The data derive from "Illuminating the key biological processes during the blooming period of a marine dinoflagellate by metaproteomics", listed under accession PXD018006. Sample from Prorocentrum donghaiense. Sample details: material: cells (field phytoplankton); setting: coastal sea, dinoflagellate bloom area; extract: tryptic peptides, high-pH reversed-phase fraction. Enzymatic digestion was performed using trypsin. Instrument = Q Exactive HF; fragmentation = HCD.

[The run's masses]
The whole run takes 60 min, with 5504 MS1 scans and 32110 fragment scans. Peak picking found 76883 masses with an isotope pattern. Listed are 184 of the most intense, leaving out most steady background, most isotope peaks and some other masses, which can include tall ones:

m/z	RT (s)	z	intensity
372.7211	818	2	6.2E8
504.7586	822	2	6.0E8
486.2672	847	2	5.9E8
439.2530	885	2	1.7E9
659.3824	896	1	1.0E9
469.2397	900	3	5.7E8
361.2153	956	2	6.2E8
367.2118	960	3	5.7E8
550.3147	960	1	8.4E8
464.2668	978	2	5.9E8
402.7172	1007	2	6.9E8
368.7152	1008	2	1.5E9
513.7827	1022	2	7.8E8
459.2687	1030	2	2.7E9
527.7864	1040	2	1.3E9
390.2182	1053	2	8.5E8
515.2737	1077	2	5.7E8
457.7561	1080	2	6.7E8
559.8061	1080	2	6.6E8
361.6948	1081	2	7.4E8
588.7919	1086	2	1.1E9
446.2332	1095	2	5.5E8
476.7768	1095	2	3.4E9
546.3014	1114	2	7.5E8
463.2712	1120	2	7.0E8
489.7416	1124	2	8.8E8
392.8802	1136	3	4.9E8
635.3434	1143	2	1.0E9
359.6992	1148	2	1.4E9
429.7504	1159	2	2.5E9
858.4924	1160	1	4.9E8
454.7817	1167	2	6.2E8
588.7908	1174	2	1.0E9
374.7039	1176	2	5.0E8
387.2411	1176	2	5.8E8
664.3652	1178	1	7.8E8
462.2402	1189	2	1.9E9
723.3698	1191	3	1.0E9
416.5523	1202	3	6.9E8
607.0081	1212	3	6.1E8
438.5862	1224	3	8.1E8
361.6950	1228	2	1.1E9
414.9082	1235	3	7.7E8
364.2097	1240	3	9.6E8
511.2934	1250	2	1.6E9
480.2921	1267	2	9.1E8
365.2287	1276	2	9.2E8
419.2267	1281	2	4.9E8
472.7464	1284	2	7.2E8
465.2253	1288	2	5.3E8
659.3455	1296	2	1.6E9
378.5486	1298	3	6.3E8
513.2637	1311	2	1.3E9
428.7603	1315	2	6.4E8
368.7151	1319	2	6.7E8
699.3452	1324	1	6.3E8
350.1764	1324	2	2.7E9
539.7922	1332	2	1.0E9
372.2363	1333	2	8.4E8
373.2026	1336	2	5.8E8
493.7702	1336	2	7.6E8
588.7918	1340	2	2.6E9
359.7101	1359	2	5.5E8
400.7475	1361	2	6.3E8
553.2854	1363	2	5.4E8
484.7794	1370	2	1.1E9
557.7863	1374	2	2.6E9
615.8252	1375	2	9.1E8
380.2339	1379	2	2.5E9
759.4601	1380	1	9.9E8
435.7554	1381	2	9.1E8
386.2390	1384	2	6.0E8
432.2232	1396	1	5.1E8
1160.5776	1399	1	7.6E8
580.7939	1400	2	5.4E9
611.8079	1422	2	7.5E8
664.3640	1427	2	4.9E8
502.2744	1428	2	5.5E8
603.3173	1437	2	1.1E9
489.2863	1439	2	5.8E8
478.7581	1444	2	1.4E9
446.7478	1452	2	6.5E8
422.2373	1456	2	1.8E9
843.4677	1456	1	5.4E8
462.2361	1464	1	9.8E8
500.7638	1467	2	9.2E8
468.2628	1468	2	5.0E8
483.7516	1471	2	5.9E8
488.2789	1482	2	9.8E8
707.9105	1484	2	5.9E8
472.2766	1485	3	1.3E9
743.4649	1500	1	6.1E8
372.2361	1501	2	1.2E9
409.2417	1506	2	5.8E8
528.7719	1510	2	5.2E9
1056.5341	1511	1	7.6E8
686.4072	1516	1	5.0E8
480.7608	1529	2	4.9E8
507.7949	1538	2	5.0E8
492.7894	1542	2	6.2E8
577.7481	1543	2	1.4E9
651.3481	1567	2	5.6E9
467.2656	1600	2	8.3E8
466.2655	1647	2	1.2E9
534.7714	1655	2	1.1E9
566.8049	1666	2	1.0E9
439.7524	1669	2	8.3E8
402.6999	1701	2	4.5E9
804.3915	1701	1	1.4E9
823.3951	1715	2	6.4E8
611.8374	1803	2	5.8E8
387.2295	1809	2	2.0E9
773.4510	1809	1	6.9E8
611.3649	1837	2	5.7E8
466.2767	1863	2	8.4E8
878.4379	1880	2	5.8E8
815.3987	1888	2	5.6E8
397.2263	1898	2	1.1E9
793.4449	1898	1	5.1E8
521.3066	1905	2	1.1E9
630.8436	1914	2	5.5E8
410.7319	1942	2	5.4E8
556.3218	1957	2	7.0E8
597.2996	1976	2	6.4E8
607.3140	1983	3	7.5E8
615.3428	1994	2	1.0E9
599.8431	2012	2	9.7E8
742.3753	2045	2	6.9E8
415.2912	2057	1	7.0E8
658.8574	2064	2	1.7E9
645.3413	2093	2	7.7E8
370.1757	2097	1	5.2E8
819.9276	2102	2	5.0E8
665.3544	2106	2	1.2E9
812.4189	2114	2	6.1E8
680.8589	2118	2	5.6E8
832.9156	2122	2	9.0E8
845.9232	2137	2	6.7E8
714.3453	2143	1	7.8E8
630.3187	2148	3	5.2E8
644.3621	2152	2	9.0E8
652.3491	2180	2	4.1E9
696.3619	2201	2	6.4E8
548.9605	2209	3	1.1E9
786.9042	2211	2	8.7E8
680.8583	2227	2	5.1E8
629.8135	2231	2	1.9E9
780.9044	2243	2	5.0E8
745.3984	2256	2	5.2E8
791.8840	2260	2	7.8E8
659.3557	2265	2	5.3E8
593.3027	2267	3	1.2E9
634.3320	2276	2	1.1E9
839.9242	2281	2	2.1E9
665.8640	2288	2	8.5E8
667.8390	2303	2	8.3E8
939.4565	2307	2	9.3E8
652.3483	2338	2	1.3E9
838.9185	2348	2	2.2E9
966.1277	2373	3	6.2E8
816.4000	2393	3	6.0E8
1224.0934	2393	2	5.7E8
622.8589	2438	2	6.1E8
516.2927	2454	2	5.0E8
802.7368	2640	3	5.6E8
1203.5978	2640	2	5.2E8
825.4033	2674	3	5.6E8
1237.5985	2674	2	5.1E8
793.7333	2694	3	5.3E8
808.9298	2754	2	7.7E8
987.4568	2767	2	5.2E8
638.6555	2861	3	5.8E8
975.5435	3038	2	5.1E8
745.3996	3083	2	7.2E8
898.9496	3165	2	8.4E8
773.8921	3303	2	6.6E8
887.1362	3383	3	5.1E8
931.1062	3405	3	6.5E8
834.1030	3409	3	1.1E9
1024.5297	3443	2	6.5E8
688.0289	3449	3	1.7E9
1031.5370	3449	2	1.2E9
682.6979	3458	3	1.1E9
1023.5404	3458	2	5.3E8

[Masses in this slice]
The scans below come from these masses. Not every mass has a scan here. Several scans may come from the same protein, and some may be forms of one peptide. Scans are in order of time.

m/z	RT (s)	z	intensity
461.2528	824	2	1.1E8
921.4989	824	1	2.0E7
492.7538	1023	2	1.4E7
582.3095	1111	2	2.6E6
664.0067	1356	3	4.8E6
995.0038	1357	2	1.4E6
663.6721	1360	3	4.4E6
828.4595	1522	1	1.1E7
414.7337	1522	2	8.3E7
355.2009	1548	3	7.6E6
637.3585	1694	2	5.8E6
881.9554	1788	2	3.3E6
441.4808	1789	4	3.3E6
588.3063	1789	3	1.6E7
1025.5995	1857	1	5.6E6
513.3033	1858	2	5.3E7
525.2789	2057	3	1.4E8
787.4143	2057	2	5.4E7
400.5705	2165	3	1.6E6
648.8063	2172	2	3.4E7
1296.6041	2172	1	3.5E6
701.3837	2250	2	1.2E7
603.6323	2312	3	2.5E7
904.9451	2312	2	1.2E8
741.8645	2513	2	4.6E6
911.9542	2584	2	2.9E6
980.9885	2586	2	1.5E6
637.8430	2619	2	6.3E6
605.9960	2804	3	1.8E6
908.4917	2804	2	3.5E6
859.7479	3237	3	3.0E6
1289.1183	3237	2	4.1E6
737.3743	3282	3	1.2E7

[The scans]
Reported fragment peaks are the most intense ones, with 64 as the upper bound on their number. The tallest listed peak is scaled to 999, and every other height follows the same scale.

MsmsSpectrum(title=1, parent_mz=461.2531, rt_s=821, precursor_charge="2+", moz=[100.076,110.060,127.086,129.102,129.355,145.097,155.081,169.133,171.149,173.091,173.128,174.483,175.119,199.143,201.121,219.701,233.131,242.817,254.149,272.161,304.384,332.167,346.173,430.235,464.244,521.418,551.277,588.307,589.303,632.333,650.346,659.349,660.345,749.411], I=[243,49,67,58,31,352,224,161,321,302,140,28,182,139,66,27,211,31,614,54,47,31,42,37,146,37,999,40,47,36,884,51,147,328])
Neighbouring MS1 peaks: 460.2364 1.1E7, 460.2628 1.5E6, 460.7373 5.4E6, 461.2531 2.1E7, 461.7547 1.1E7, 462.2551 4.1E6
Potential peptides:
#1 ATVVSTSTR (high, 99%)
From: Aconitase/3-isopropylmalate dehydratase large subunit alpha/beta/alpha domain-containing protein (PCOR1329_LOCUS37197, A0ABN9TAE3, Prorocentrum cordatum)
Assigned peaks: 145.097 a(2) | 155.081 b(2)-H2O | 171.149 internal VV-CO | 173.091 b(2) | 173.128 internal TV-CO | 175.119 y(1) | 199.143 internal VV | 201.121 internal TV | 254.149 b(3)-H2O | 272.161 b(3) | 346.173 y(3)-NH3 | 464.244 y(4) | 551.277 y(5) | 632.333 y(6)-H2O | 650.346 y(6) | 749.411 y(7)

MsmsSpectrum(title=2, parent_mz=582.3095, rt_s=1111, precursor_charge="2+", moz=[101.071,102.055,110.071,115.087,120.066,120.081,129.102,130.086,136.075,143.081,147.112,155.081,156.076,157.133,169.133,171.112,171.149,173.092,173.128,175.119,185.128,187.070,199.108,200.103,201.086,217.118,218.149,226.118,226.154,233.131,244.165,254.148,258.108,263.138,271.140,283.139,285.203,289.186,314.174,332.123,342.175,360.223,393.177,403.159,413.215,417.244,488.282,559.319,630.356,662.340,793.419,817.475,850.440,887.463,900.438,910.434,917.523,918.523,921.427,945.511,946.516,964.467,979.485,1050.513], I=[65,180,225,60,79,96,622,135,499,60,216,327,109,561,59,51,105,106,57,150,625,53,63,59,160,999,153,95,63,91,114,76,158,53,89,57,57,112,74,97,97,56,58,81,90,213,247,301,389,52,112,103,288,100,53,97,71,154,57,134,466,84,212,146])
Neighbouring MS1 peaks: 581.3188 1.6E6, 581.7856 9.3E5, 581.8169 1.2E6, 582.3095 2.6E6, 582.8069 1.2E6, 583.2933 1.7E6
Potential peptides:
#1 IAEGYAAAGAAAK (fairly high, 90%)
From: Nascent polypeptide-associated complex subunit beta (PCOR1329_LOCUS74879, A0ABN9XA52, Prorocentrum cordatum)
Assigned peaks: 102.055 Imm-E | 115.087 internal AA-CO | 129.102 y(1)-H2O | 130.086 y(1)-NH3 | 136.075 Imm-Y | 143.081 internal AA | 147.112 y(1) | 157.133 a(2) | 173.092 internal AE-CO | 185.128 b(2) | 187.070 internal EG | 200.103 internal AAG | 201.086 internal AE | 218.149 y(2) | 258.108 internal AEG | 271.140 internal AAAG | 289.186 y(3) | 314.174 b(3) | 360.223 y(4) | 417.244 y(5) | 488.282 y(6) | 559.319 y(7) | 630.356 y(8) | 793.419 y(9) | 850.440 y(10) | 979.485 y(11) | 1050.513 y(12)

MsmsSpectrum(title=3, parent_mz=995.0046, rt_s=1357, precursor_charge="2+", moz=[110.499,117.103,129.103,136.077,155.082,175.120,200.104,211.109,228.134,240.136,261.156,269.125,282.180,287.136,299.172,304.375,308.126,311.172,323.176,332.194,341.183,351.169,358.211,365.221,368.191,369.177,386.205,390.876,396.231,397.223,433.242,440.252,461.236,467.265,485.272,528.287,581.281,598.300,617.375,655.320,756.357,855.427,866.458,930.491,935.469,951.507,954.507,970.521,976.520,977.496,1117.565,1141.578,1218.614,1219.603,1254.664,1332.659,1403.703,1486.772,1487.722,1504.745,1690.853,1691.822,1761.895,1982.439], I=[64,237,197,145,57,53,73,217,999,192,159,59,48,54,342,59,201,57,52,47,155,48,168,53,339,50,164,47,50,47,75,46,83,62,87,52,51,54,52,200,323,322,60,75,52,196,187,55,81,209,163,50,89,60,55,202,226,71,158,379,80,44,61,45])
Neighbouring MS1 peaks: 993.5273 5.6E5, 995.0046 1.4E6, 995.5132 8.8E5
Potential peptides:
#1 VQASVTANTYVVTGHAENK (high, 99%)
From: Nascent polypeptide-associated complex subunit beta (PCOR1329_LOCUS74879, A0ABN9XA52, Prorocentrum cordatum)
Assigned peaks: 129.103 y(1)-H2O | 136.077 Imm-Y | 200.104 internal QA | 211.109 b(2)-NH3 | 228.134 b(2) | 261.156 y(2) | 269.125 internal QAS-H2O | 287.136 internal QAS | 299.172 b(3) | 358.211 a(4) | 368.191 b(4)-H2O | 369.177 b(4)-NH3 | 386.205 b(4) | 461.236 y(4) | 467.265 b(5)-H2O | 485.272 b(5) | 598.300 y(5) | 655.320 y(6) | 756.357 y(7) | 855.427 y(8) | 954.507 y(9) | 1117.565 y(10) | 1218.614 y(11) | 1332.659 y(12) | 1403.703 y(13) | 1487.722 y(14)-NH3 | 1504.745 y(14) | 1690.853 y(16) | 1761.895 y(17)

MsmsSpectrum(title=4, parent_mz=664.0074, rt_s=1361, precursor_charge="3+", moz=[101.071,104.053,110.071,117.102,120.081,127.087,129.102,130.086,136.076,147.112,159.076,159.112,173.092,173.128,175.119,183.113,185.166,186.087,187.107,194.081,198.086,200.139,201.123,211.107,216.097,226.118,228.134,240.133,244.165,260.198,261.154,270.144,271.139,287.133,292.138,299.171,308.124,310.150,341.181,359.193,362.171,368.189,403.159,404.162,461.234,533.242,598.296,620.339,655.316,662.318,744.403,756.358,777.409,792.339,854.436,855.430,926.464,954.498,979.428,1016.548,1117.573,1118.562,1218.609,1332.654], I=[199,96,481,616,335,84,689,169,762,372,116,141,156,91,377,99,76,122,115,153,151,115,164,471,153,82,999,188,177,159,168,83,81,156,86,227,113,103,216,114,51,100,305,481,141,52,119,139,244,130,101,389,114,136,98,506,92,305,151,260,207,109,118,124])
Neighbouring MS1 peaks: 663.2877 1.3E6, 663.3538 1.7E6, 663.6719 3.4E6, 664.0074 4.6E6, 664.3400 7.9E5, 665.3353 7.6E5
Potential peptides:
#1 VQASVTANTYVVTGHAENK at M+1 (high, 99%)
From: Nascent polypeptide-associated complex subunit beta (PCOR1329_LOCUS74879, A0ABN9XA52, Prorocentrum cordatum)
Assigned peaks: 101.071 Imm-Q | 110.071 Imm-H | 129.102 y(1)-H2O | 130.086 y(1)-NH3 | 136.076 Imm-Y | 147.112 y(1) | 159.076 internal AS | 159.112 internal SV-CO | 173.092 internal TA | 173.128 internal VT-CO | 183.113 internal VT-H2O | 186.087 internal AN | 187.107 internal SV | 198.086 internal NT-H2O | 200.139 a(2) | 201.123 internal VT | 211.107 b(2)-NH3 | 216.097 internal NT | 228.134 b(2) | 261.154 y(2) | 287.133 internal QAS | 299.171 b(3) | 359.193 internal ASVT | 368.189 b(4)-H2O | 461.234 y(4) | 598.296 y(5) | 655.316 y(6) | 756.358 y(7) | 854.436 b(9)-H2O | 855.430 y(8) | 954.498 y(9) | 1117.573 y(10) | 1218.609 y(11) | 1332.654 y(12)

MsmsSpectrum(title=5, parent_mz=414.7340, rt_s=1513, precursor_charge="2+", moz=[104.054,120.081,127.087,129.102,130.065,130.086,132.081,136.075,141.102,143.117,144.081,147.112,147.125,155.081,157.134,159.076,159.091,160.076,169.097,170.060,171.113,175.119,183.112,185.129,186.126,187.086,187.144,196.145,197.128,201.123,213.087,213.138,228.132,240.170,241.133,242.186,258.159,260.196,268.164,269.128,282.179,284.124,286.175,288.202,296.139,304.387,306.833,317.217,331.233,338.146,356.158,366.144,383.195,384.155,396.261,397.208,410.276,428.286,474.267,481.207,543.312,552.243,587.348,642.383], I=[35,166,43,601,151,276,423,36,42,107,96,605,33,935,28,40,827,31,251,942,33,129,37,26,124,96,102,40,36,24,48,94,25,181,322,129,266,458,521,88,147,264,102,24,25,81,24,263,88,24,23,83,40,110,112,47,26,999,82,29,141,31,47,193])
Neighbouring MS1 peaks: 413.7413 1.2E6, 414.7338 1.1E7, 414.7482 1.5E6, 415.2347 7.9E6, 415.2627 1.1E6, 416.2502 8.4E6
Potential peptides:
#1 WVDPALK (high, 98%)
From: RRM domain-containing protein (PCOR1329_LOCUS55386, A0ABN9V7G0, Prorocentrum cordatum)
Assigned peaks: 129.102 y(1)-H2O | 130.086 y(1)-NH3 | 147.112 y(1) | 159.091 Imm-W | 242.186 y(2)-H2O | 258.159 a(2) | 260.196 y(2) | 282.179 internal PAL | 284.124 internal DPA | 331.233 y(3) | 397.208 internal DPAL | 410.276 y(4)-H2O | 428.286 y(4) | 543.312 y(5) | 642.383 y(6)

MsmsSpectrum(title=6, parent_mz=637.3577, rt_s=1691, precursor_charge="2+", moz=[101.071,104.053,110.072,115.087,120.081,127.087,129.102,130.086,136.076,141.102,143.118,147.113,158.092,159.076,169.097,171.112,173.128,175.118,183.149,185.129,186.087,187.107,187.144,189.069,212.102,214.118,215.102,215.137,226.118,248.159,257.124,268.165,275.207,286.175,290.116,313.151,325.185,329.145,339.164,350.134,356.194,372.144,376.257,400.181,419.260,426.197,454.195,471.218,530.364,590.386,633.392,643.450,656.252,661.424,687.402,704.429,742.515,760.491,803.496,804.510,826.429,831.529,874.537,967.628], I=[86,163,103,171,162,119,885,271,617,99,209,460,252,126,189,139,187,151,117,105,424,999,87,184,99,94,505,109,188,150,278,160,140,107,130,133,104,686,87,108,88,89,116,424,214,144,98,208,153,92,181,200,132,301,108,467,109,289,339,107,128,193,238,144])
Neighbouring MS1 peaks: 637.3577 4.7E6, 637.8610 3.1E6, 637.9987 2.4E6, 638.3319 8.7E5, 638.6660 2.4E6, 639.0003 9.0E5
Potential peptides:
#1 DVNAAVATIK(carb)TK (fairly high, 90%)
From: Tubulin alpha chain (PCOR1329_LOCUS12374, A0ABN9QL57, Prorocentrum cordatum)
Assigned peaks: 129.102 y(1)-H2O | 130.086 y(1)-NH3 | 147.113 y(1) | 187.107 a(2) | 215.102 b(2) | 248.159 y(2) | 257.124 internal NAA | 268.165 internal ATI-H2O | 286.175 internal ATI | 329.145 b(3) | 356.194 internal VNAA | 400.181 b(4) | 419.260 y(3) | 454.195 b(5)-NH3 | 471.218 b(5) | 633.392 y(5) | 687.402 y(6)-NH3 | 704.429 y(6) | 803.496 y(7) | 874.537 y(8)

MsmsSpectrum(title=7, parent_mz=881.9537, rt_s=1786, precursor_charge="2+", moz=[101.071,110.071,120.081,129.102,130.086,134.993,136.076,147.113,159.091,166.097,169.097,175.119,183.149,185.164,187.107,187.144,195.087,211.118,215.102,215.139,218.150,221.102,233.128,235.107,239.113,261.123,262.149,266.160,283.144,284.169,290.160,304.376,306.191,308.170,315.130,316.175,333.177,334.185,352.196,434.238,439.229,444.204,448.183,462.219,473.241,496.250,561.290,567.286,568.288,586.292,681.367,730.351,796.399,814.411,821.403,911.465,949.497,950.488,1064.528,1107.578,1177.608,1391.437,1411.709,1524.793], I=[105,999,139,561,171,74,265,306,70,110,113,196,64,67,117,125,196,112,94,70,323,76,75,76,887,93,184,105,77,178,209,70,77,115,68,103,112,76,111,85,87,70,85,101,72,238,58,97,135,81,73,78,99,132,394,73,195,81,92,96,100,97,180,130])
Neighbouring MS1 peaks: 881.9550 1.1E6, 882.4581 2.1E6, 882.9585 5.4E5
Potential peptides:
#1 HTLSFLDKPYVEDAK (high, 99%)
From: Fumarate reductase/succinate dehydrogenase flavoprotein-like C-terminal domain-containing protein (PCOR1329_LOCUS25972, A0ABN9S2M0, Prorocentrum cordatum)
Assigned peaks: 110.071 Imm-H | 120.081 Imm-F | 129.102 y(1)-H2O | 130.086 y(1)-NH3 | 136.076 Imm-Y | 147.113 y(1) | 187.144 internal TL-CO | 211.118 a(2) | 215.139 internal TL | 218.150 y(2) | 221.102 b(2)-H2O | 233.128 internal PY-CO | 235.107 internal SF | 239.113 b(2) | 261.123 internal PY | 333.177 y(3) | 334.185 b(3)-H2O | 352.196 b(3) | 439.229 b(4) | 444.204 y(4)-H2O | 462.219 y(4) | 561.290 y(5) | 568.288 b(5)-H2O | 586.292 b(5) | 681.367 b(6)-H2O | 796.399 b(7)-H2O | 814.411 b(7) | 821.403 y(7) | 949.497 y(8) | 1064.528 y(9) | 1177.608 y(10) | 1411.709 y(12) | 1524.793 y(13)

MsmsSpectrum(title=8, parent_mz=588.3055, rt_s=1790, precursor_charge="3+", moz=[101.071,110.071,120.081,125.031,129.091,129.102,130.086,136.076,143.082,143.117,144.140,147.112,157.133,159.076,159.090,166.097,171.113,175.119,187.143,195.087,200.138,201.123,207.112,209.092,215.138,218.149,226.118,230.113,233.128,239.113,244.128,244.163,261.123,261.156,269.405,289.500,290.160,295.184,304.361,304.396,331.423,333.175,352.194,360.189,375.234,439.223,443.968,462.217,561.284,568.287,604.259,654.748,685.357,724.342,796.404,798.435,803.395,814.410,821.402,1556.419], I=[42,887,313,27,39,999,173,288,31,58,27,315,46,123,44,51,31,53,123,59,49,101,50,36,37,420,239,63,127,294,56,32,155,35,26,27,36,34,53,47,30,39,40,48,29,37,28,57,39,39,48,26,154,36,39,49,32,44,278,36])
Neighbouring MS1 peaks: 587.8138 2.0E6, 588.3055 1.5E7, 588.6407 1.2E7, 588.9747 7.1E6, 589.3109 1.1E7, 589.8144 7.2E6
The same neutral mass as scan 7, at another charge and at about the same time. Recurring here: scan 7's b(4), b(7), y(1), y(2), y(3), y(4), y(5) and y(7).
Potential peptides:
#1 HTLSFLDKPYVEDAK (high, 99%)
From: Fumarate reductase/succinate dehydrogenase flavoprotein-like C-terminal domain-containing protein (PCOR1329_LOCUS25972, A0ABN9S2M0, Prorocentrum cordatum)
Assigned peaks: 110.071 Imm-H | 120.081 Imm-F | 129.102 y(1)-H2O | 130.086 y(1)-NH3 | 136.076 Imm-Y | 147.112 y(1) | 187.143 internal TL-CO | 200.138 y(2)-H2O | 201.123 y(2)-NH3 | 215.138 internal TL | 218.149 y(2) | 233.128 internal PY-CO | 239.113 b(2) | 244.128 internal DK | 261.123 internal PY | 261.156 internal FL | 333.175 y(3) | 352.194 b(3) | 360.189 internal PYV | 439.223 b(4) | 462.217 y(4) | 561.284 y(5) | 568.287 b(5)-H2O | 604.259 internal PYVED | 724.342 y(6) | 796.404 b(7)-H2O | 803.395 y(7)-H2O | 814.410 b(7) | 821.402 y(7)

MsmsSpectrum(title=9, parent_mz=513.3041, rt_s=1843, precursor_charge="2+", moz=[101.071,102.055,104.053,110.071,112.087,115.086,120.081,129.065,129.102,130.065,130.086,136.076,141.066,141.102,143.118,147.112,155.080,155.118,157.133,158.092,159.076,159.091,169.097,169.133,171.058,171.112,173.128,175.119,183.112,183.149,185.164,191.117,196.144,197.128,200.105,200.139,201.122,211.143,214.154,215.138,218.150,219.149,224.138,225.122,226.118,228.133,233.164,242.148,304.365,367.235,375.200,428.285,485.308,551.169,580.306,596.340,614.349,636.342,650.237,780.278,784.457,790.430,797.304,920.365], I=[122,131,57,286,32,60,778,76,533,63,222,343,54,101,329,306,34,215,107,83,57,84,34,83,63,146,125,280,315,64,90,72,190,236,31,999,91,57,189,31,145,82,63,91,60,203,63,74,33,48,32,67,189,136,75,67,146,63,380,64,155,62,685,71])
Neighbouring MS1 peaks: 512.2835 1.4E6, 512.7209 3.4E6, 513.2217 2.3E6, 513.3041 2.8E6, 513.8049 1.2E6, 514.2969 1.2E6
Potential peptides:
#1 QLGLEGPLAK (high, 99%)
From: Uncharacterized protein (PCOR1329_LOCUS823, A0ABN9PB20, Prorocentrum cordatum)
Assigned peaks: 101.071 a(1) | 102.055 Imm-E | 129.102 y(1)-H2O | 130.086 y(1)-NH3 | 147.112 y(1) | 200.139 y(2)-H2O | 201.122 y(2)-NH3 | 214.154 a(2) | 218.150 y(2) | 224.138 b(2)-H2O | 225.122 b(2)-NH3 | 242.148 b(2) | 428.285 y(4) | 485.308 y(5) | 580.306 b(6)-H2O | 596.340 y(6)-H2O | 614.349 y(6) | 784.457 y(8)

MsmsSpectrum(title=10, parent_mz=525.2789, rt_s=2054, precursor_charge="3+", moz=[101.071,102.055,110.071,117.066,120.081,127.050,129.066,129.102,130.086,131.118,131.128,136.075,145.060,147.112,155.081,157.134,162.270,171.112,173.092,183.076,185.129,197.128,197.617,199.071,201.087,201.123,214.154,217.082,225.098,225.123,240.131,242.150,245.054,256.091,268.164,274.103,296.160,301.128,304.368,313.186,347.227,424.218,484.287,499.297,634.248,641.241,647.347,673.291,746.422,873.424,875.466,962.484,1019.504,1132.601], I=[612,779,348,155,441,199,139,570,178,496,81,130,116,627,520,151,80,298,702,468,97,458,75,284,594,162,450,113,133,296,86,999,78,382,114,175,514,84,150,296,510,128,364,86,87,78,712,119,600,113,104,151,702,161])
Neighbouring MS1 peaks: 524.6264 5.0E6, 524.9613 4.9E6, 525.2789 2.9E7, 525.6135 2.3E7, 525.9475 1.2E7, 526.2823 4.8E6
Potential peptides:
#1 EALQIGSEVYHSLK (high, 99%)
From: phosphopyruvate hydratase (PCOR1329_LOCUS25893, A0ABN9S2A9, Prorocentrum cordatum)
Assigned peaks: 101.071 Imm-Q | 102.055 a(1) | 110.071 Imm-H | 117.066 internal GS-CO | 127.050 internal GS-H2O | 129.102 y(1)-H2O | 130.086 y(1)-NH3 | 136.075 Imm-Y | 145.060 internal GS | 147.112 y(1) | 157.134 internal AL-CO | 171.112 internal IG | 173.092 a(2) | 183.076 b(2)-H2O | 185.129 internal AL | 199.071 internal SE-H2O | 201.087 b(2) | 201.123 internal SL | 214.154 internal LQ-CO | 217.082 internal SE | 225.098 internal HS | 242.150 internal LQ | 256.091 internal GSE-H2O | 274.103 internal GSE | 296.160 b(3)-H2O | 301.128 internal YH | 313.186 internal ALQ | 347.227 y(3) | 424.218 b(4)-H2O | 484.287 y(4) | 647.347 y(5) | 746.422 y(6) | 875.466 y(7) | 962.484 y(8) | 1019.504 y(9) | 1132.601 y(10)

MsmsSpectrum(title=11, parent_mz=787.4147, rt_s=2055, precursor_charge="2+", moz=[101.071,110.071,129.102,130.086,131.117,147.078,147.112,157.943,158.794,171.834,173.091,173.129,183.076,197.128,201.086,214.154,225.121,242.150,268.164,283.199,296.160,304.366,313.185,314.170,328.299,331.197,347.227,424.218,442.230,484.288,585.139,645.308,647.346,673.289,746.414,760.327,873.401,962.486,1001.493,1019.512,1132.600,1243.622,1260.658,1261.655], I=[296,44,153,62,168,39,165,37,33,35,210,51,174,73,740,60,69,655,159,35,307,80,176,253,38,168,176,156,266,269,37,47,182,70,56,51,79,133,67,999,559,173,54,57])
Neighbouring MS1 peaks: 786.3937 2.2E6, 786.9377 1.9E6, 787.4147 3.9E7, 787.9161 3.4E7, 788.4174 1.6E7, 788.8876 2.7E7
Same neutral mass as scan 10, at another charge and at about the same time. The peaks in common include scan 10's y(1), y(3), y(4), y(5), y(6), y(8), y(9) and y(10).
Potential peptides:
#1 EALQIGSEVYHSLK (high, 99%)
From: phosphopyruvate hydratase (PCOR1329_LOCUS25893, A0ABN9S2A9, Prorocentrum cordatum)
Assigned peaks: 101.071 Imm-Q | 110.071 Imm-H | 129.102 y(1)-H2O | 130.086 y(1)-NH3 | 147.112 y(1) | 173.091 a(2) | 183.076 b(2)-H2O | 201.086 b(2) | 214.154 internal LQ-CO | 242.150 internal LQ | 296.160 b(3)-H2O | 313.185 internal ALQ | 314.170 b(3) | 347.227 y(3) | 424.218 b(4)-H2O | 442.230 b(4) | 484.288 y(4) | 647.346 y(5) | 746.414 y(6) | 962.486 y(8) | 1001.493 y(9)-H2O | 1019.512 y(9) | 1132.600 y(10) | 1243.622 y(11)-NH3 | 1260.658 y(11) | 1261.655 y(11) M+1

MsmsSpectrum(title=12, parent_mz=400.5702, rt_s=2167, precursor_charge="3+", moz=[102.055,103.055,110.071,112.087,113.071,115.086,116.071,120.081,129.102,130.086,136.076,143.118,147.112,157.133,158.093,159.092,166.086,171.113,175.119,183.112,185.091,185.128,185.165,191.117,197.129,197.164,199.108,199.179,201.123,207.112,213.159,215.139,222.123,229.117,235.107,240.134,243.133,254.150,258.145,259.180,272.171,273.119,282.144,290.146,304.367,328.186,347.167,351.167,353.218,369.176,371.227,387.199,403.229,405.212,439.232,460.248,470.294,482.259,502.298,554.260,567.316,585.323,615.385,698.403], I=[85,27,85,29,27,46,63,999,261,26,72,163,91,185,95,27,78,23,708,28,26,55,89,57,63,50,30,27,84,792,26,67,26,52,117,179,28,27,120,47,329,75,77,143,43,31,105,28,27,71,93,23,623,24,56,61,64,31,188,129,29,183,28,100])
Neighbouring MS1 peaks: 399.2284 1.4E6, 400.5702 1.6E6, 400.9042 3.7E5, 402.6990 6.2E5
Potential peptides:
#1 KEIVDLVLDR (high, 99%)
From: Tubulin alpha chain (PCOR1329_LOCUS12374, A0ABN9QL57, Prorocentrum cordatum)
Assigned peaks: 102.055 Imm-E | 112.087 Imm-R-NH3 | 158.093 y(1)-NH3 | 175.119 y(1) | 240.134 b(2)-H2O | 258.145 b(2) | 273.119 y(2)-NH3 | 290.146 y(2) | 328.186 internal IVD | 353.218 b(3)-H2O | 371.227 b(3) | 403.229 y(3) | 470.294 b(4) | 502.298 y(4) | 567.316 b(5)-H2O | 585.323 b(5) | 615.385 y(5) | 698.403 b(6)

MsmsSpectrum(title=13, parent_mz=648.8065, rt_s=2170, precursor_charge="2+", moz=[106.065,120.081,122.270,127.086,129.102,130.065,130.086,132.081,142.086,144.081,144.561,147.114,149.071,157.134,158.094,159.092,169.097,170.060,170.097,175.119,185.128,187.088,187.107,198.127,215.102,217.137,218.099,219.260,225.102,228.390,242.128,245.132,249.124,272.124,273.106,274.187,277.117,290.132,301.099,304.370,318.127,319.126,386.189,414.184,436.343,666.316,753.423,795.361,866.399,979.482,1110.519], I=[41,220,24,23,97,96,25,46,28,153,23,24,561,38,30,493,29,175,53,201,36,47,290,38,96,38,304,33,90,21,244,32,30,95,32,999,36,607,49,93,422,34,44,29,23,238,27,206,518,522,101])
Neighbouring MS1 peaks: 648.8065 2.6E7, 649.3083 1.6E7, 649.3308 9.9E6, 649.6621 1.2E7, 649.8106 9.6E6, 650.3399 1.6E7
Potential peptides:
#1 WMIAEGYGDVR (high, 99%)
From: Aconitase/3-isopropylmalate dehydratase large subunit alpha/beta/alpha domain-containing protein (PCOR1329_LOCUS37197, A0ABN9TAE3, Prorocentrum cordatum)
Assigned peaks: 157.134 internal IA-CO | 158.094 y(1)-NH3 | 159.092 Imm-W | 175.119 y(1) | 185.128 internal IA | 187.107 internal DV-CO | 215.102 internal DV | 217.137 internal MI-CO | 245.132 internal MI | 272.124 internal GDV | 274.187 y(2) | 290.132 a(2) | 318.127 b(2) | 666.316 y(6) | 795.361 y(7) | 866.399 y(8) | 979.482 y(9) | 1110.519 y(10)

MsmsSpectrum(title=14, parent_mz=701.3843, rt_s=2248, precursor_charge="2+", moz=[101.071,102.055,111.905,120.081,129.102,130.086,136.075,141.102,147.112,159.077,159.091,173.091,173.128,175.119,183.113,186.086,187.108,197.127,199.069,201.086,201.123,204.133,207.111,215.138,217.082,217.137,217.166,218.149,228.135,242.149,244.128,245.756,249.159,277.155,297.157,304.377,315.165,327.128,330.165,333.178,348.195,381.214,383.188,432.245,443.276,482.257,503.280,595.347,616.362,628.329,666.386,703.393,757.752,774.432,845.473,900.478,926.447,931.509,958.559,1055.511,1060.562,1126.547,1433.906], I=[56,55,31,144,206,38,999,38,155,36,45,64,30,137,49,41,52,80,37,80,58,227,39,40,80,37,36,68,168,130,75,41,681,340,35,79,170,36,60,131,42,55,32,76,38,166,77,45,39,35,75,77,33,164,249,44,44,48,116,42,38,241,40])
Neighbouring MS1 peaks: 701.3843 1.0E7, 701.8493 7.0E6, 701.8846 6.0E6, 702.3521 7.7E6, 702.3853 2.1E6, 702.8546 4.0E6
Potential peptides:
#1 AGVSELAASLAVEGK (high, 99%)
From: Protochlorophyllide reductase (PCOR1329_LOCUS56614, A0ABN9VFX6, Prorocentrum cordatum)
Assigned peaks: 101.071 a(2) | 102.055 Imm-E | 129.102 y(1)-H2O | 130.086 y(1)-NH3 | 147.112 y(1) | 187.108 y(2)-NH3 | 204.133 y(2) | 228.135 b(3) | 244.128 internal GVS | 297.157 b(4)-H2O | 315.165 b(4) | 330.165 internal SEL | 333.178 y(3) | 432.245 y(4) | 503.280 y(5) | 616.362 y(6) | 628.329 b(7) | 703.393 y(7) | 774.432 y(8) | 845.473 y(9) | 958.559 y(10)

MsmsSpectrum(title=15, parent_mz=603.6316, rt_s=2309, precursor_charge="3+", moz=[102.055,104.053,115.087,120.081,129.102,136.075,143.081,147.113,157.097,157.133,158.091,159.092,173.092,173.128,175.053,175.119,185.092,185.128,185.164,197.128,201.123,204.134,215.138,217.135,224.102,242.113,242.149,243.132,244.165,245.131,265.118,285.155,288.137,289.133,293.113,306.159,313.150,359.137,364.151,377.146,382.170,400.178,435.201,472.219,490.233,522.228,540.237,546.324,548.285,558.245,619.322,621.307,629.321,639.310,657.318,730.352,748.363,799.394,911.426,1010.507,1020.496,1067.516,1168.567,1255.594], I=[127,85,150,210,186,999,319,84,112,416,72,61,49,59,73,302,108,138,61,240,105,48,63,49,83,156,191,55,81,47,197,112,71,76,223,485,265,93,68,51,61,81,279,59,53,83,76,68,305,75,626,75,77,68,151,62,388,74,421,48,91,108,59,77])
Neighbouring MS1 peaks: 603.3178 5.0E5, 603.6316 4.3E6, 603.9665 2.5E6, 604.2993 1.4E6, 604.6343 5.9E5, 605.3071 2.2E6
Potential peptides:
#1 AAVPSGASTGVYEALEMR (high, 99%)
From: phosphopyruvate hydratase (PCOR1329_LOCUS6598, A0ABN9PW94, Prorocentrum cordatum)
Assigned peaks: 102.055 Imm-E | 104.053 Imm-M | 115.087 a(2) | 129.102 internal GV-CO | 136.075 Imm-Y | 143.081 b(2) | 157.097 internal GV | 157.133 internal AL-CO | 158.091 y(1)-NH3 | 175.119 y(1) | 185.092 internal PS | 185.128 internal AL | 197.128 internal VP | 215.138 internal LE-CO | 224.102 internal PSG-H2O | 242.113 internal PSG | 242.149 b(3) | 243.132 internal LE | 265.118 internal YE-CO | 289.133 y(2)-NH3 | 293.113 internal YE | 306.159 y(2) | 313.150 internal PSGA | 364.151 internal YEA | 435.201 y(3) | 548.285 y(4) | 619.322 y(5) | 730.352 y(6)-H2O | 748.363 y(6) | 799.394 b(10) | 911.426 y(7) | 1067.516 y(9) | 1168.567 y(10) | 1255.594 y(11)

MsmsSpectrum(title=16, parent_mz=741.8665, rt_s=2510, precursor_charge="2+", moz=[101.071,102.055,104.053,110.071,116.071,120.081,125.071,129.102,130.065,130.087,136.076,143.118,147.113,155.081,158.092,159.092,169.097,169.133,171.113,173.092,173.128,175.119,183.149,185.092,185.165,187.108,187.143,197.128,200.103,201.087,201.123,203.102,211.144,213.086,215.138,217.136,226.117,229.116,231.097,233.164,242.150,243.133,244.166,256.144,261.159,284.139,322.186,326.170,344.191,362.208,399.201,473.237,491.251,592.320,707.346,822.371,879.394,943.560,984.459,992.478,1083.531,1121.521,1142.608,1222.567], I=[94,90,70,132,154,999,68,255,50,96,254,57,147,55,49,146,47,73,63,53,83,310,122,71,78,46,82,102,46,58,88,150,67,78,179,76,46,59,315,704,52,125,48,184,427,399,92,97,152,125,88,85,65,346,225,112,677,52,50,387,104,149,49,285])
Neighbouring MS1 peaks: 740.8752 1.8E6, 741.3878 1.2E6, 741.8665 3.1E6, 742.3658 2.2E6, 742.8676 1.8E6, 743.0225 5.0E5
Potential peptides:
#1 FLTELGDDGNVFR (high, 99%)
From: Uncharacterized protein (PCOR1329_LOCUS56583, A0ABN9VEA7, Prorocentrum cordatum)
Assigned peaks: 102.055 Imm-E | 120.081 Imm-F | 143.118 internal LG-CO | 158.092 y(1)-NH3 | 171.113 internal LG | 175.119 y(1) | 187.143 internal LT-CO | 197.128 internal LT-H2O | 203.102 internal TE-CO | 213.086 internal TE-H2O | 215.138 internal LT | 231.097 internal TE | 233.164 a(2) | 243.133 internal EL | 261.159 b(2) | 322.186 y(2) | 362.208 b(3) | 473.237 b(4)-H2O | 491.251 b(4) | 592.320 y(5) | 707.346 y(6) | 822.371 y(7) | 879.394 y(8) | 992.478 y(9) | 1121.521 y(10) | 1222.567 y(11)

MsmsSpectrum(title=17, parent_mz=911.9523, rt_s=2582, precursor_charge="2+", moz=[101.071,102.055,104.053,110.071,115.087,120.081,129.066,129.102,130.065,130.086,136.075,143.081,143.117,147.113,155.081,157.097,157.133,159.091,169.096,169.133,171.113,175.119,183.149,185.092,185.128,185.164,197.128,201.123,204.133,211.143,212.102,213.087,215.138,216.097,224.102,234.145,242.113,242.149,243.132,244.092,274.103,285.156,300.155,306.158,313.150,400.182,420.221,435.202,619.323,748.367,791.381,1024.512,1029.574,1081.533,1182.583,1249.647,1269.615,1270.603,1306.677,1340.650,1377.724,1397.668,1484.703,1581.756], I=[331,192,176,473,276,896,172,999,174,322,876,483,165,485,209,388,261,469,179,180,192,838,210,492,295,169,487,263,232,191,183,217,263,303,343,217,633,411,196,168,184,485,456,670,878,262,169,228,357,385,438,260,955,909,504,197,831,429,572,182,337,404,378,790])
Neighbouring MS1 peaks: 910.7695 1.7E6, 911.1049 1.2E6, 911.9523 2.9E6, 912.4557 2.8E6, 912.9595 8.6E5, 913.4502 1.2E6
Potential peptides:
#1 AAVPSGASTGVYE(me)ALEMR (very low, 35%)
From: phosphopyruvate hydratase (PCOR1329_LOCUS6598, A0ABN9PW94, Prorocentrum cordatum), if the peptide is right
Assigned peaks: 102.055 Imm-E | 104.053 Imm-M | 115.087 a(2) | 136.075 Imm-Y | 143.081 b(2) | 175.119 y(1) | 216.097 internal SGA | 224.102 internal PSG-H2O | 242.113 internal PSG | 242.149 b(3) | 306.158 y(2) | 313.150 internal PSGA | 400.182 internal PSGAS | 435.202 y(3) | 619.323 y(5) | 791.381 y(15)++ | 1024.512 y(8) | 1081.533 y(9) | 1182.583 y(10) | 1269.615 y(11) | 1340.650 y(12) | 1397.668 y(13) | 1484.703 y(14) | 1581.756 y(15)

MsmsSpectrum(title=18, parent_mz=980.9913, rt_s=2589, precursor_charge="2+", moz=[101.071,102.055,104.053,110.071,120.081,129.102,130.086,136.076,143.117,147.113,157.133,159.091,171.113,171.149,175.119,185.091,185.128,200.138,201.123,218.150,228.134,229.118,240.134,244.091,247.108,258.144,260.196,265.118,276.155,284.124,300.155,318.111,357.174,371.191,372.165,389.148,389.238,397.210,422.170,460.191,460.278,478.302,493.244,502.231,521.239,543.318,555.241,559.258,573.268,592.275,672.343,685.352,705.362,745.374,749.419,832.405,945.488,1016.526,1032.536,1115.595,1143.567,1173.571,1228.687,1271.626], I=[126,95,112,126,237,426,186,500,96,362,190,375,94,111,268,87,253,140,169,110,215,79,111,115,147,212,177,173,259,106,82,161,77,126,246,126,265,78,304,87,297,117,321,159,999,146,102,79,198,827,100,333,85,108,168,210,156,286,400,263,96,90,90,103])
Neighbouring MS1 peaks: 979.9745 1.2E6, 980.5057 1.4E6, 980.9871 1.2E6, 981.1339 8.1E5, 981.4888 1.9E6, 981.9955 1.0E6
Potential peptides:
#1 ALADMAVQQPADGVDFLAK at M+1 (low, 60%)
#2 ALADMAVQ(deam)QPADGVDFLAK (very low, 25%)
#3 ALADMAVQQ(deam)PADGVDFLAK (very low, 10%)
From: Uncharacterized protein (PCOR1329_LOCUS34340, A0ABN9T0D9, Prorocentrum cordatum)
Assigned peaks under the best match: 101.071 Imm-Q | 104.053 Imm-M | 120.081 Imm-F | 129.102 y(1)-H2O | 130.086 y(1)-NH3 | 147.113 y(1) | 157.133 a(2) | 185.128 b(2) | 200.138 y(2)-H2O | 201.123 y(2)-NH3 | 218.150 y(2) | 244.091 internal ADG | 284.124 internal PAD | 300.155 internal LAD | 318.111 internal ADM | 371.191 b(4) | 389.148 internal ADMA | 478.302 y(4) | 502.231 b(5) | 555.241 internal PADGVD | 573.268 b(6) | 672.343 b(7) | 685.352 y(13)-H2O++ | 749.419 y(7) | 1032.536 y(10) | 1143.567 y(11)-NH3 | 1271.626 y(12)-NH3

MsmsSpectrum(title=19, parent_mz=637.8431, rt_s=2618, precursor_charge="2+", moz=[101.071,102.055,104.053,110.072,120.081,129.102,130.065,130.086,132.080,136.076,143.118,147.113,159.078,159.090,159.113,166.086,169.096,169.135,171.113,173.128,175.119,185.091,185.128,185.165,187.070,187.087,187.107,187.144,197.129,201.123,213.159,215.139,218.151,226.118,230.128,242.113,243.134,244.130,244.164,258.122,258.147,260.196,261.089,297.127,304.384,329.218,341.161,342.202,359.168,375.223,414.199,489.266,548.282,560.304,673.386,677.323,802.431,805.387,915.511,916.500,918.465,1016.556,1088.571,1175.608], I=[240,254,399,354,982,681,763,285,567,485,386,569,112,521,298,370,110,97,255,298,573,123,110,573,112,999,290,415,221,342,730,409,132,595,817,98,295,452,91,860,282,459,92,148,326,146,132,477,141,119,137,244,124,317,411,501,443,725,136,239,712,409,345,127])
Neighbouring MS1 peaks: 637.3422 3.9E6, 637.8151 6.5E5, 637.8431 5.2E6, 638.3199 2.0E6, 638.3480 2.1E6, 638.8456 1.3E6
Potential peptides:
#1 AWTLEIANDIK at M+1 (high, 99%)
From: Dynein light chain (PCOR1329_LOCUS83037, A0ABN9YAJ3, Prorocentrum cordatum)
Assigned peaks: 102.055 Imm-E | 129.102 y(1)-H2O | 130.086 y(1)-NH3 | 147.113 y(1) | 159.090 Imm-W | 230.128 a(2) | 258.122 b(2) | 260.196 y(2) | 341.161 b(3)-H2O | 359.168 b(3) | 375.223 y(3) | 414.199 internal IAND | 489.266 y(4) | 560.304 y(5) | 673.386 y(6) | 802.431 y(7) | 915.511 y(8) | 1016.556 y(9)

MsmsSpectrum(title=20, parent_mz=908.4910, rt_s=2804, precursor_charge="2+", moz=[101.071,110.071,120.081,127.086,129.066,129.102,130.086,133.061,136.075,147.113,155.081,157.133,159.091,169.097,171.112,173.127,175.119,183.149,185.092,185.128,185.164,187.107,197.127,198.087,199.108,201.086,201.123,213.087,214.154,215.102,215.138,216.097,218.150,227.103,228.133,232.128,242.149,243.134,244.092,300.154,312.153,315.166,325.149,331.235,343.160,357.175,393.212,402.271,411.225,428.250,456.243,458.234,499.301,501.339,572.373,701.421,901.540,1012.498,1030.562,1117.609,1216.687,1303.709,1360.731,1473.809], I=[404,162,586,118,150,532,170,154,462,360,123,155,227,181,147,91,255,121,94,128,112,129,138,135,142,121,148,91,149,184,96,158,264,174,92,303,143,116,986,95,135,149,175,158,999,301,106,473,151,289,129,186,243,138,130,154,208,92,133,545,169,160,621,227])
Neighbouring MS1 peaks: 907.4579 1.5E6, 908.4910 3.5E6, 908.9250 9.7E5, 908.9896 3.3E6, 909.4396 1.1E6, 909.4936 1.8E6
Potential peptides:
#1 VN(deam)QIGSVSESIEAVALAK (high, 98%)
From: phosphopyruvate hydratase (PCOR1329_LOCUS6598, A0ABN9PW94, Prorocentrum cordatum)
Assigned peaks: 101.071 Imm-Q | 129.102 y(1)-H2O | 130.086 y(1)-NH3 | 147.113 y(1) | 157.133 internal AL-CO | 171.112 internal IG | 185.128 internal AL | 187.107 a(2) | 201.086 internal EA | 201.123 y(2)-NH3 | 214.154 internal QI-CO | 215.102 b(2) | 215.138 internal IE-CO | 216.097 internal N(deam)Q-CO | 218.150 y(2) | 242.149 internal QI | 243.134 internal IE | 244.092 internal N(deam)Q | 300.154 internal EAV | 315.166 a(3) | 325.149 b(3)-H2O | 331.235 y(3) | 343.160 b(3) | 357.175 internal N(deam)QI | 402.271 y(4) | 428.250 a(4) | 456.243 b(4) | 501.339 y(5) | 572.373 y(6) | 701.421 y(7) | 901.540 y(9) | 1117.609 y(11) | 1216.687 y(12) | 1303.709 y(13) | 1360.731 y(14) | 1473.809 y(15)

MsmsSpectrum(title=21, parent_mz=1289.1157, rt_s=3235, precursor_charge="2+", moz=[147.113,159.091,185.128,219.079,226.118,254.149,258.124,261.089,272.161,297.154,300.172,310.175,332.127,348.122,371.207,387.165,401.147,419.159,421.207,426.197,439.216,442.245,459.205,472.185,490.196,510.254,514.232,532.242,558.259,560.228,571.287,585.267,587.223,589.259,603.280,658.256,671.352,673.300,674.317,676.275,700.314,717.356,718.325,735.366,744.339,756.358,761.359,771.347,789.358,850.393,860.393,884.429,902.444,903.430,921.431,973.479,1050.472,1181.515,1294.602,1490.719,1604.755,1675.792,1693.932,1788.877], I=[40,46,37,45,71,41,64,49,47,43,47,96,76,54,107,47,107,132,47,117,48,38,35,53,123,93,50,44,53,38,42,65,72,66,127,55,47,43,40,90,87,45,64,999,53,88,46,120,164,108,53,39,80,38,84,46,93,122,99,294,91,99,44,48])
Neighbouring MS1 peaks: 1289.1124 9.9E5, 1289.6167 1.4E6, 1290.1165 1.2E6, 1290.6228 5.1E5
Potential peptides:
#1 IASMEAWLANPVLMEADPQAEYK (high, 99%)
From: Aconitase/3-isopropylmalate dehydratase large subunit alpha/beta/alpha domain-containing protein (PCOR1329_LOCUS37197, A0ABN9TAE3, Prorocentrum cordatum)
Assigned peaks: 147.113 y(1) | 159.091 Imm-W | 185.128 b(2) | 219.079 internal SM | 226.118 internal PQ | 254.149 b(3)-H2O | 258.124 internal AW | 261.089 internal ME | 272.161 b(3) | 297.154 internal PQA | 300.172 internal WL | 310.175 y(2) | 332.127 internal MEA | 348.122 internal SME | 371.207 internal AWL | 387.165 internal EAW | 419.159 internal ASME | 421.207 y(3)-H2O | 426.197 internal PQAE | 439.216 y(3) | 442.245 internal AWLA | 510.254 y(4) | 514.232 b(5)-H2O | 532.242 b(5) | 585.267 b(6)-H2O | 589.259 internal PQAEY | 603.280 b(6) | 717.356 y(6)-H2O | 735.366 y(6) | 761.359 a(7) | 771.347 b(7)-H2O | 789.358 b(7) | 850.393 y(7) | 884.429 b(8)-H2O | 902.444 b(8) | 921.431 y(8) | 973.479 b(9) | 1050.472 y(9) | 1181.515 y(10) | 1294.602 y(11) | 1490.719 y(13) | 1604.755 y(14) | 1675.792 y(15) | 1788.877 y(16)

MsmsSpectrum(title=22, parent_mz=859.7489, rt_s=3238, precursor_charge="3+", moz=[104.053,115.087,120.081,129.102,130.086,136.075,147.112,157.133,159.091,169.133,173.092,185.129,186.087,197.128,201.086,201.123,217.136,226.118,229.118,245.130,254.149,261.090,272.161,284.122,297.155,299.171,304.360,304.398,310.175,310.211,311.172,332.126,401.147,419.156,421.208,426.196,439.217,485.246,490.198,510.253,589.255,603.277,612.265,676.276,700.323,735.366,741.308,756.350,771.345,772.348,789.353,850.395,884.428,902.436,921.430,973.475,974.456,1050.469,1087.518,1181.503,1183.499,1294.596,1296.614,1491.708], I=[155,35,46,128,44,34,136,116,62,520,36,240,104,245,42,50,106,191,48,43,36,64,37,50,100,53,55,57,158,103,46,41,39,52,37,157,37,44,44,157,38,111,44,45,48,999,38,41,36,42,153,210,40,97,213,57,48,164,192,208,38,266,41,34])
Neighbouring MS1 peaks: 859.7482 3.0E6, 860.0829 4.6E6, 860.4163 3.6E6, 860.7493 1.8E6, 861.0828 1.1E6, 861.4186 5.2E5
The same neutral mass as scan 21, in a different charge state and at about the same time. Recurring here: scan 21's y(3), y(4), y(6), y(7), y(8), y(9), y(10) and y(11).
Potential peptides:
#1 IASMEAWLANPVLMEADPQAEYK (high, 99%)
From: Aconitase/3-isopropylmalate dehydratase large subunit alpha/beta/alpha domain-containing protein (PCOR1329_LOCUS37197, A0ABN9TAE3, Prorocentrum cordatum)
Assigned peaks: 104.053 Imm-M | 129.102 y(1)-H2O | 130.086 y(1)-NH3 | 136.075 Imm-Y | 147.112 y(1) | 157.133 a(2) | 159.091 Imm-W | 169.133 internal PV-CO | 173.092 internal EA-CO | 185.129 b(2) | 186.087 internal AN | 197.128 internal PV | 201.086 internal EA | 217.136 internal LM-CO | 226.118 internal PQ | 245.130 internal LM | 254.149 b(3)-H2O | 261.090 internal ME | 272.161 b(3) | 284.122 internal ADP | 297.155 internal PQA | 299.171 internal LAN | 310.175 y(2) | 310.211 internal PVL | 311.172 internal NPV | 332.126 internal MEA | 419.156 internal ASME | 421.208 y(3)-H2O | 426.196 internal PQAE | 439.217 y(3) | 485.246 internal WLAN | 510.253 y(4) | 589.255 internal PQAEY | 603.277 b(6) | 735.366 y(6) | 771.345 b(7)-H2O | 789.353 b(7) | 850.395 y(7) | 884.428 b(8)-H2O | 902.436 b(8) | 921.430 y(8) | 973.475 b(9) | 1050.469 y(9) | 1087.518 b(10) | 1181.503 y(10) | 1294.596 y(11)

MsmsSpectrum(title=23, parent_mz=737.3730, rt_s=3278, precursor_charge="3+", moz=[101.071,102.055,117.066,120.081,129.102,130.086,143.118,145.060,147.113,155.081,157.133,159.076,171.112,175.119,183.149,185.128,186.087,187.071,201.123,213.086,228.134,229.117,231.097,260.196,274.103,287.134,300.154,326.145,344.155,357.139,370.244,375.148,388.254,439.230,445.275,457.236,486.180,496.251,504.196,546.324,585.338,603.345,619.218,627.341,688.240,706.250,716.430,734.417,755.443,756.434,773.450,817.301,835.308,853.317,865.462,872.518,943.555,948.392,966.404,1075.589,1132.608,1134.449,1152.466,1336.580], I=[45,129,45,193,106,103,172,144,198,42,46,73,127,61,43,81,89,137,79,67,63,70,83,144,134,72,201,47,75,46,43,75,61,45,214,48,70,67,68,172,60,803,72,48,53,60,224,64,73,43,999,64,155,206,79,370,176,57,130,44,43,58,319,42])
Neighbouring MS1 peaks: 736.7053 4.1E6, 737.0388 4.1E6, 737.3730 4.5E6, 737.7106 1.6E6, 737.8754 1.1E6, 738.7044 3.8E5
Potential peptides:
#1 SGETEDSFIADLAVGLGTGQIK at M+2 (high, 99%)
From: phosphopyruvate hydratase (PCOR1329_LOCUS6598, A0ABN9PW94, Prorocentrum cordatum)
Assigned peaks: 101.071 Imm-Q | 102.055 Imm-E | 117.066 a(2) | 120.081 Imm-F | 129.102 y(1)-H2O | 130.086 y(1)-NH3 | 143.118 internal AV-CO | 145.060 b(2) | 147.113 y(1) | 157.133 internal IA-CO | 159.076 internal GT | 171.112 internal AV | 185.128 internal IA | 186.087 internal GQ | 187.071 internal GE | 201.123 internal DL-CO | 213.086 internal ET-H2O | 228.134 internal AVG | 229.117 internal DL | 231.097 internal ET | 260.196 y(2) | 274.103 b(3) | 287.134 internal TGQ | 300.154 internal IAD | 344.155 internal GTGQ | 357.139 b(4)-H2O | 370.244 y(3)-H2O | 375.148 b(4) | 388.254 y(3) | 445.275 y(4) | 486.180 b(5)-H2O | 504.196 b(5) | 546.324 y(5) | 585.338 y(6)-H2O | 603.345 y(6) | 619.218 b(6) | 688.240 b(7)-H2O | 706.250 b(7) | 716.430 y(7) | 755.443 y(8)-H2O | 773.450 y(8) | 835.308 b(8)-H2O | 853.317 b(8) | 872.518 y(9) | 943.555 y(10) | 948.392 b(9)-H2O | 966.404 b(9) | 1134.449 b(11)-H2O | 1152.466 b(11) | 1336.580 b(13)

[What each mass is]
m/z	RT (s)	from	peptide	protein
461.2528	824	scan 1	ATVVSTSTR	Aconitase/3-isopropylmalate dehydratase large subunit alpha/beta/alpha domain-containing protein (A0ABN9TAE3)
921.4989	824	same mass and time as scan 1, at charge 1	ATVVSTSTR	Aconitase/3-isopropylmalate dehydratase large subunit alpha/beta/alpha domain-containing protein (A0ABN9TAE3)
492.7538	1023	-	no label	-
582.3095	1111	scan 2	IAEGYAAAGAAAK	Nascent polypeptide-associated complex subunit beta (A0ABN9XA52)
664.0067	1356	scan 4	VQASVTANTYVVTGHAENK at M+1	Nascent polypeptide-associated complex subunit beta (A0ABN9XA52)
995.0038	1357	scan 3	VQASVTANTYVVTGHAENK	Nascent polypeptide-associated complex subunit beta (A0ABN9XA52)
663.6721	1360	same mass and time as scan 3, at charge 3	VQASVTANTYVVTGHAENK	Nascent polypeptide-associated complex subunit beta (A0ABN9XA52)
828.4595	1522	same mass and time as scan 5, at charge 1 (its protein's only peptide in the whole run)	WVDPALK	RRM domain-containing protein (A0ABN9V7G0) (rests on one peptide)
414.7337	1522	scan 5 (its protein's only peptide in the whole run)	WVDPALK	RRM domain-containing protein (A0ABN9V7G0) (rests on one peptide)
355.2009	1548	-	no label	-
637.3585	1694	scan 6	DVNAAVATIK(carb)TK	Tubulin alpha chain (A0ABN9QL57)
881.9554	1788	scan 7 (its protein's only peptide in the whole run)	HTLSFLDKPYVEDAK	Fumarate reductase/succinate dehydrogenase flavoprotein-like C-terminal domain-containing protein (A0ABN9S2M0) (rests on one peptide)
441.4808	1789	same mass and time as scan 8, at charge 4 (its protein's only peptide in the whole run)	HTLSFLDKPYVEDAK	Fumarate reductase/succinate dehydrogenase flavoprotein-like C-terminal domain-containing protein (A0ABN9S2M0) (rests on one peptide)
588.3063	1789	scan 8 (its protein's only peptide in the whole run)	HTLSFLDKPYVEDAK	Fumarate reductase/succinate dehydrogenase flavoprotein-like C-terminal domain-containing protein (A0ABN9S2M0) (rests on one peptide)
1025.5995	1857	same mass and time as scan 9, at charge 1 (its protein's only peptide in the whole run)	QLGLEGPLAK	Uncharacterized protein (A0ABN9PB20) (rests on one peptide)
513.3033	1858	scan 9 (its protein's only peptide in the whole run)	QLGLEGPLAK	Uncharacterized protein (A0ABN9PB20) (rests on one peptide)
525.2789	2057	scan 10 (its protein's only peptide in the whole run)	EALQIGSEVYHSLK	phosphopyruvate hydratase (A0ABN9S2A9) (rests on one peptide)
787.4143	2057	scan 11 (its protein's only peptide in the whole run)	EALQIGSEVYHSLK	phosphopyruvate hydratase (A0ABN9S2A9) (rests on one peptide)
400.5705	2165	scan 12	KEIVDLVLDR	Tubulin alpha chain (A0ABN9QL57)
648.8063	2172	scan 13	WMIAEGYGDVR	Aconitase/3-isopropylmalate dehydratase large subunit alpha/beta/alpha domain-containing protein (A0ABN9TAE3)
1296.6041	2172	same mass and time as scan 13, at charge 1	WMIAEGYGDVR	Aconitase/3-isopropylmalate dehydratase large subunit alpha/beta/alpha domain-containing protein (A0ABN9TAE3)
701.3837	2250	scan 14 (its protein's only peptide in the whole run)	AGVSELAASLAVEGK	Protochlorophyllide reductase (A0ABN9VFX6) (rests on one peptide)
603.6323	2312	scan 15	AAVPSGASTGVYEALEMR	phosphopyruvate hydratase (A0ABN9PW94)
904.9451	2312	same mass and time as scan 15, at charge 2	AAVPSGASTGVYEALEMR	phosphopyruvate hydratase (A0ABN9PW94)
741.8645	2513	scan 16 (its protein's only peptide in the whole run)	FLTELGDDGNVFR	Uncharacterized protein (A0ABN9VEA7) (rests on one peptide)
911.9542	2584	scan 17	AAVPSGASTGVYE(me)ALEMR (only a guess)	phosphopyruvate hydratase (A0ABN9PW94), if the peptide is right
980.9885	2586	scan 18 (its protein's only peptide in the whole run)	ALADMAVQQPADGVDFLAK at M+1 (uncertain)	Uncharacterized protein (A0ABN9T0D9) (rests on one peptide)
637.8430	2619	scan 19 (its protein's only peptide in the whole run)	AWTLEIANDIK at M+1	Dynein light chain (A0ABN9YAJ3) (rests on one peptide)
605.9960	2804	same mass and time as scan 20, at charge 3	VN(deam)QIGSVSESIEAVALAK	phosphopyruvate hydratase (A0ABN9PW94)
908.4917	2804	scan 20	VN(deam)QIGSVSESIEAVALAK	phosphopyruvate hydratase (A0ABN9PW94)
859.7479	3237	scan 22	IASMEAWLANPVLMEADPQAEYK	Aconitase/3-isopropylmalate dehydratase large subunit alpha/beta/alpha domain-containing protein (A0ABN9TAE3)
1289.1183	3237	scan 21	IASMEAWLANPVLMEADPQAEYK	Aconitase/3-isopropylmalate dehydratase large subunit alpha/beta/alpha domain-containing protein (A0ABN9TAE3)
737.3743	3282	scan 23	SGETEDSFIADLAVGLGTGQIK at M+2	phosphopyruvate hydratase (A0ABN9PW94)

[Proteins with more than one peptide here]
- Scans 1, 13, 21 and 22: 3 peptides of Aconitase/3-isopropylmalate dehydratase large subunit alpha/beta/alpha domain-containing protein (PCOR1329_LOCUS37197, A0ABN9TAE3, Prorocentrum cordatum). These scans cover residues 262-272, 278-300 and 416-424 of its 502 residues.
- Scans 2, 3 and 4: 2 peptides of Nascent polypeptide-associated complex subunit beta (PCOR1329_LOCUS74879, A0ABN9XA52, Prorocentrum cordatum). These scans cover residues 93-111 and 135-147 of its 170 residues.
- Scans 6 and 12: 2 peptides of Tubulin alpha chain (PCOR1329_LOCUS12374, A0ABN9QL57, Prorocentrum cordatum). These scans cover residues 179-188 and 394-405 of its 672 residues.
- Scans 15, 20 and 23: 3 peptides of phosphopyruvate hydratase (PCOR1329_LOCUS6598, A0ABN9PW94, Prorocentrum cordatum). These scans cover residues 33-50, 356-373 and 385-406 of its 449 residues. Scan 17 may belong here too.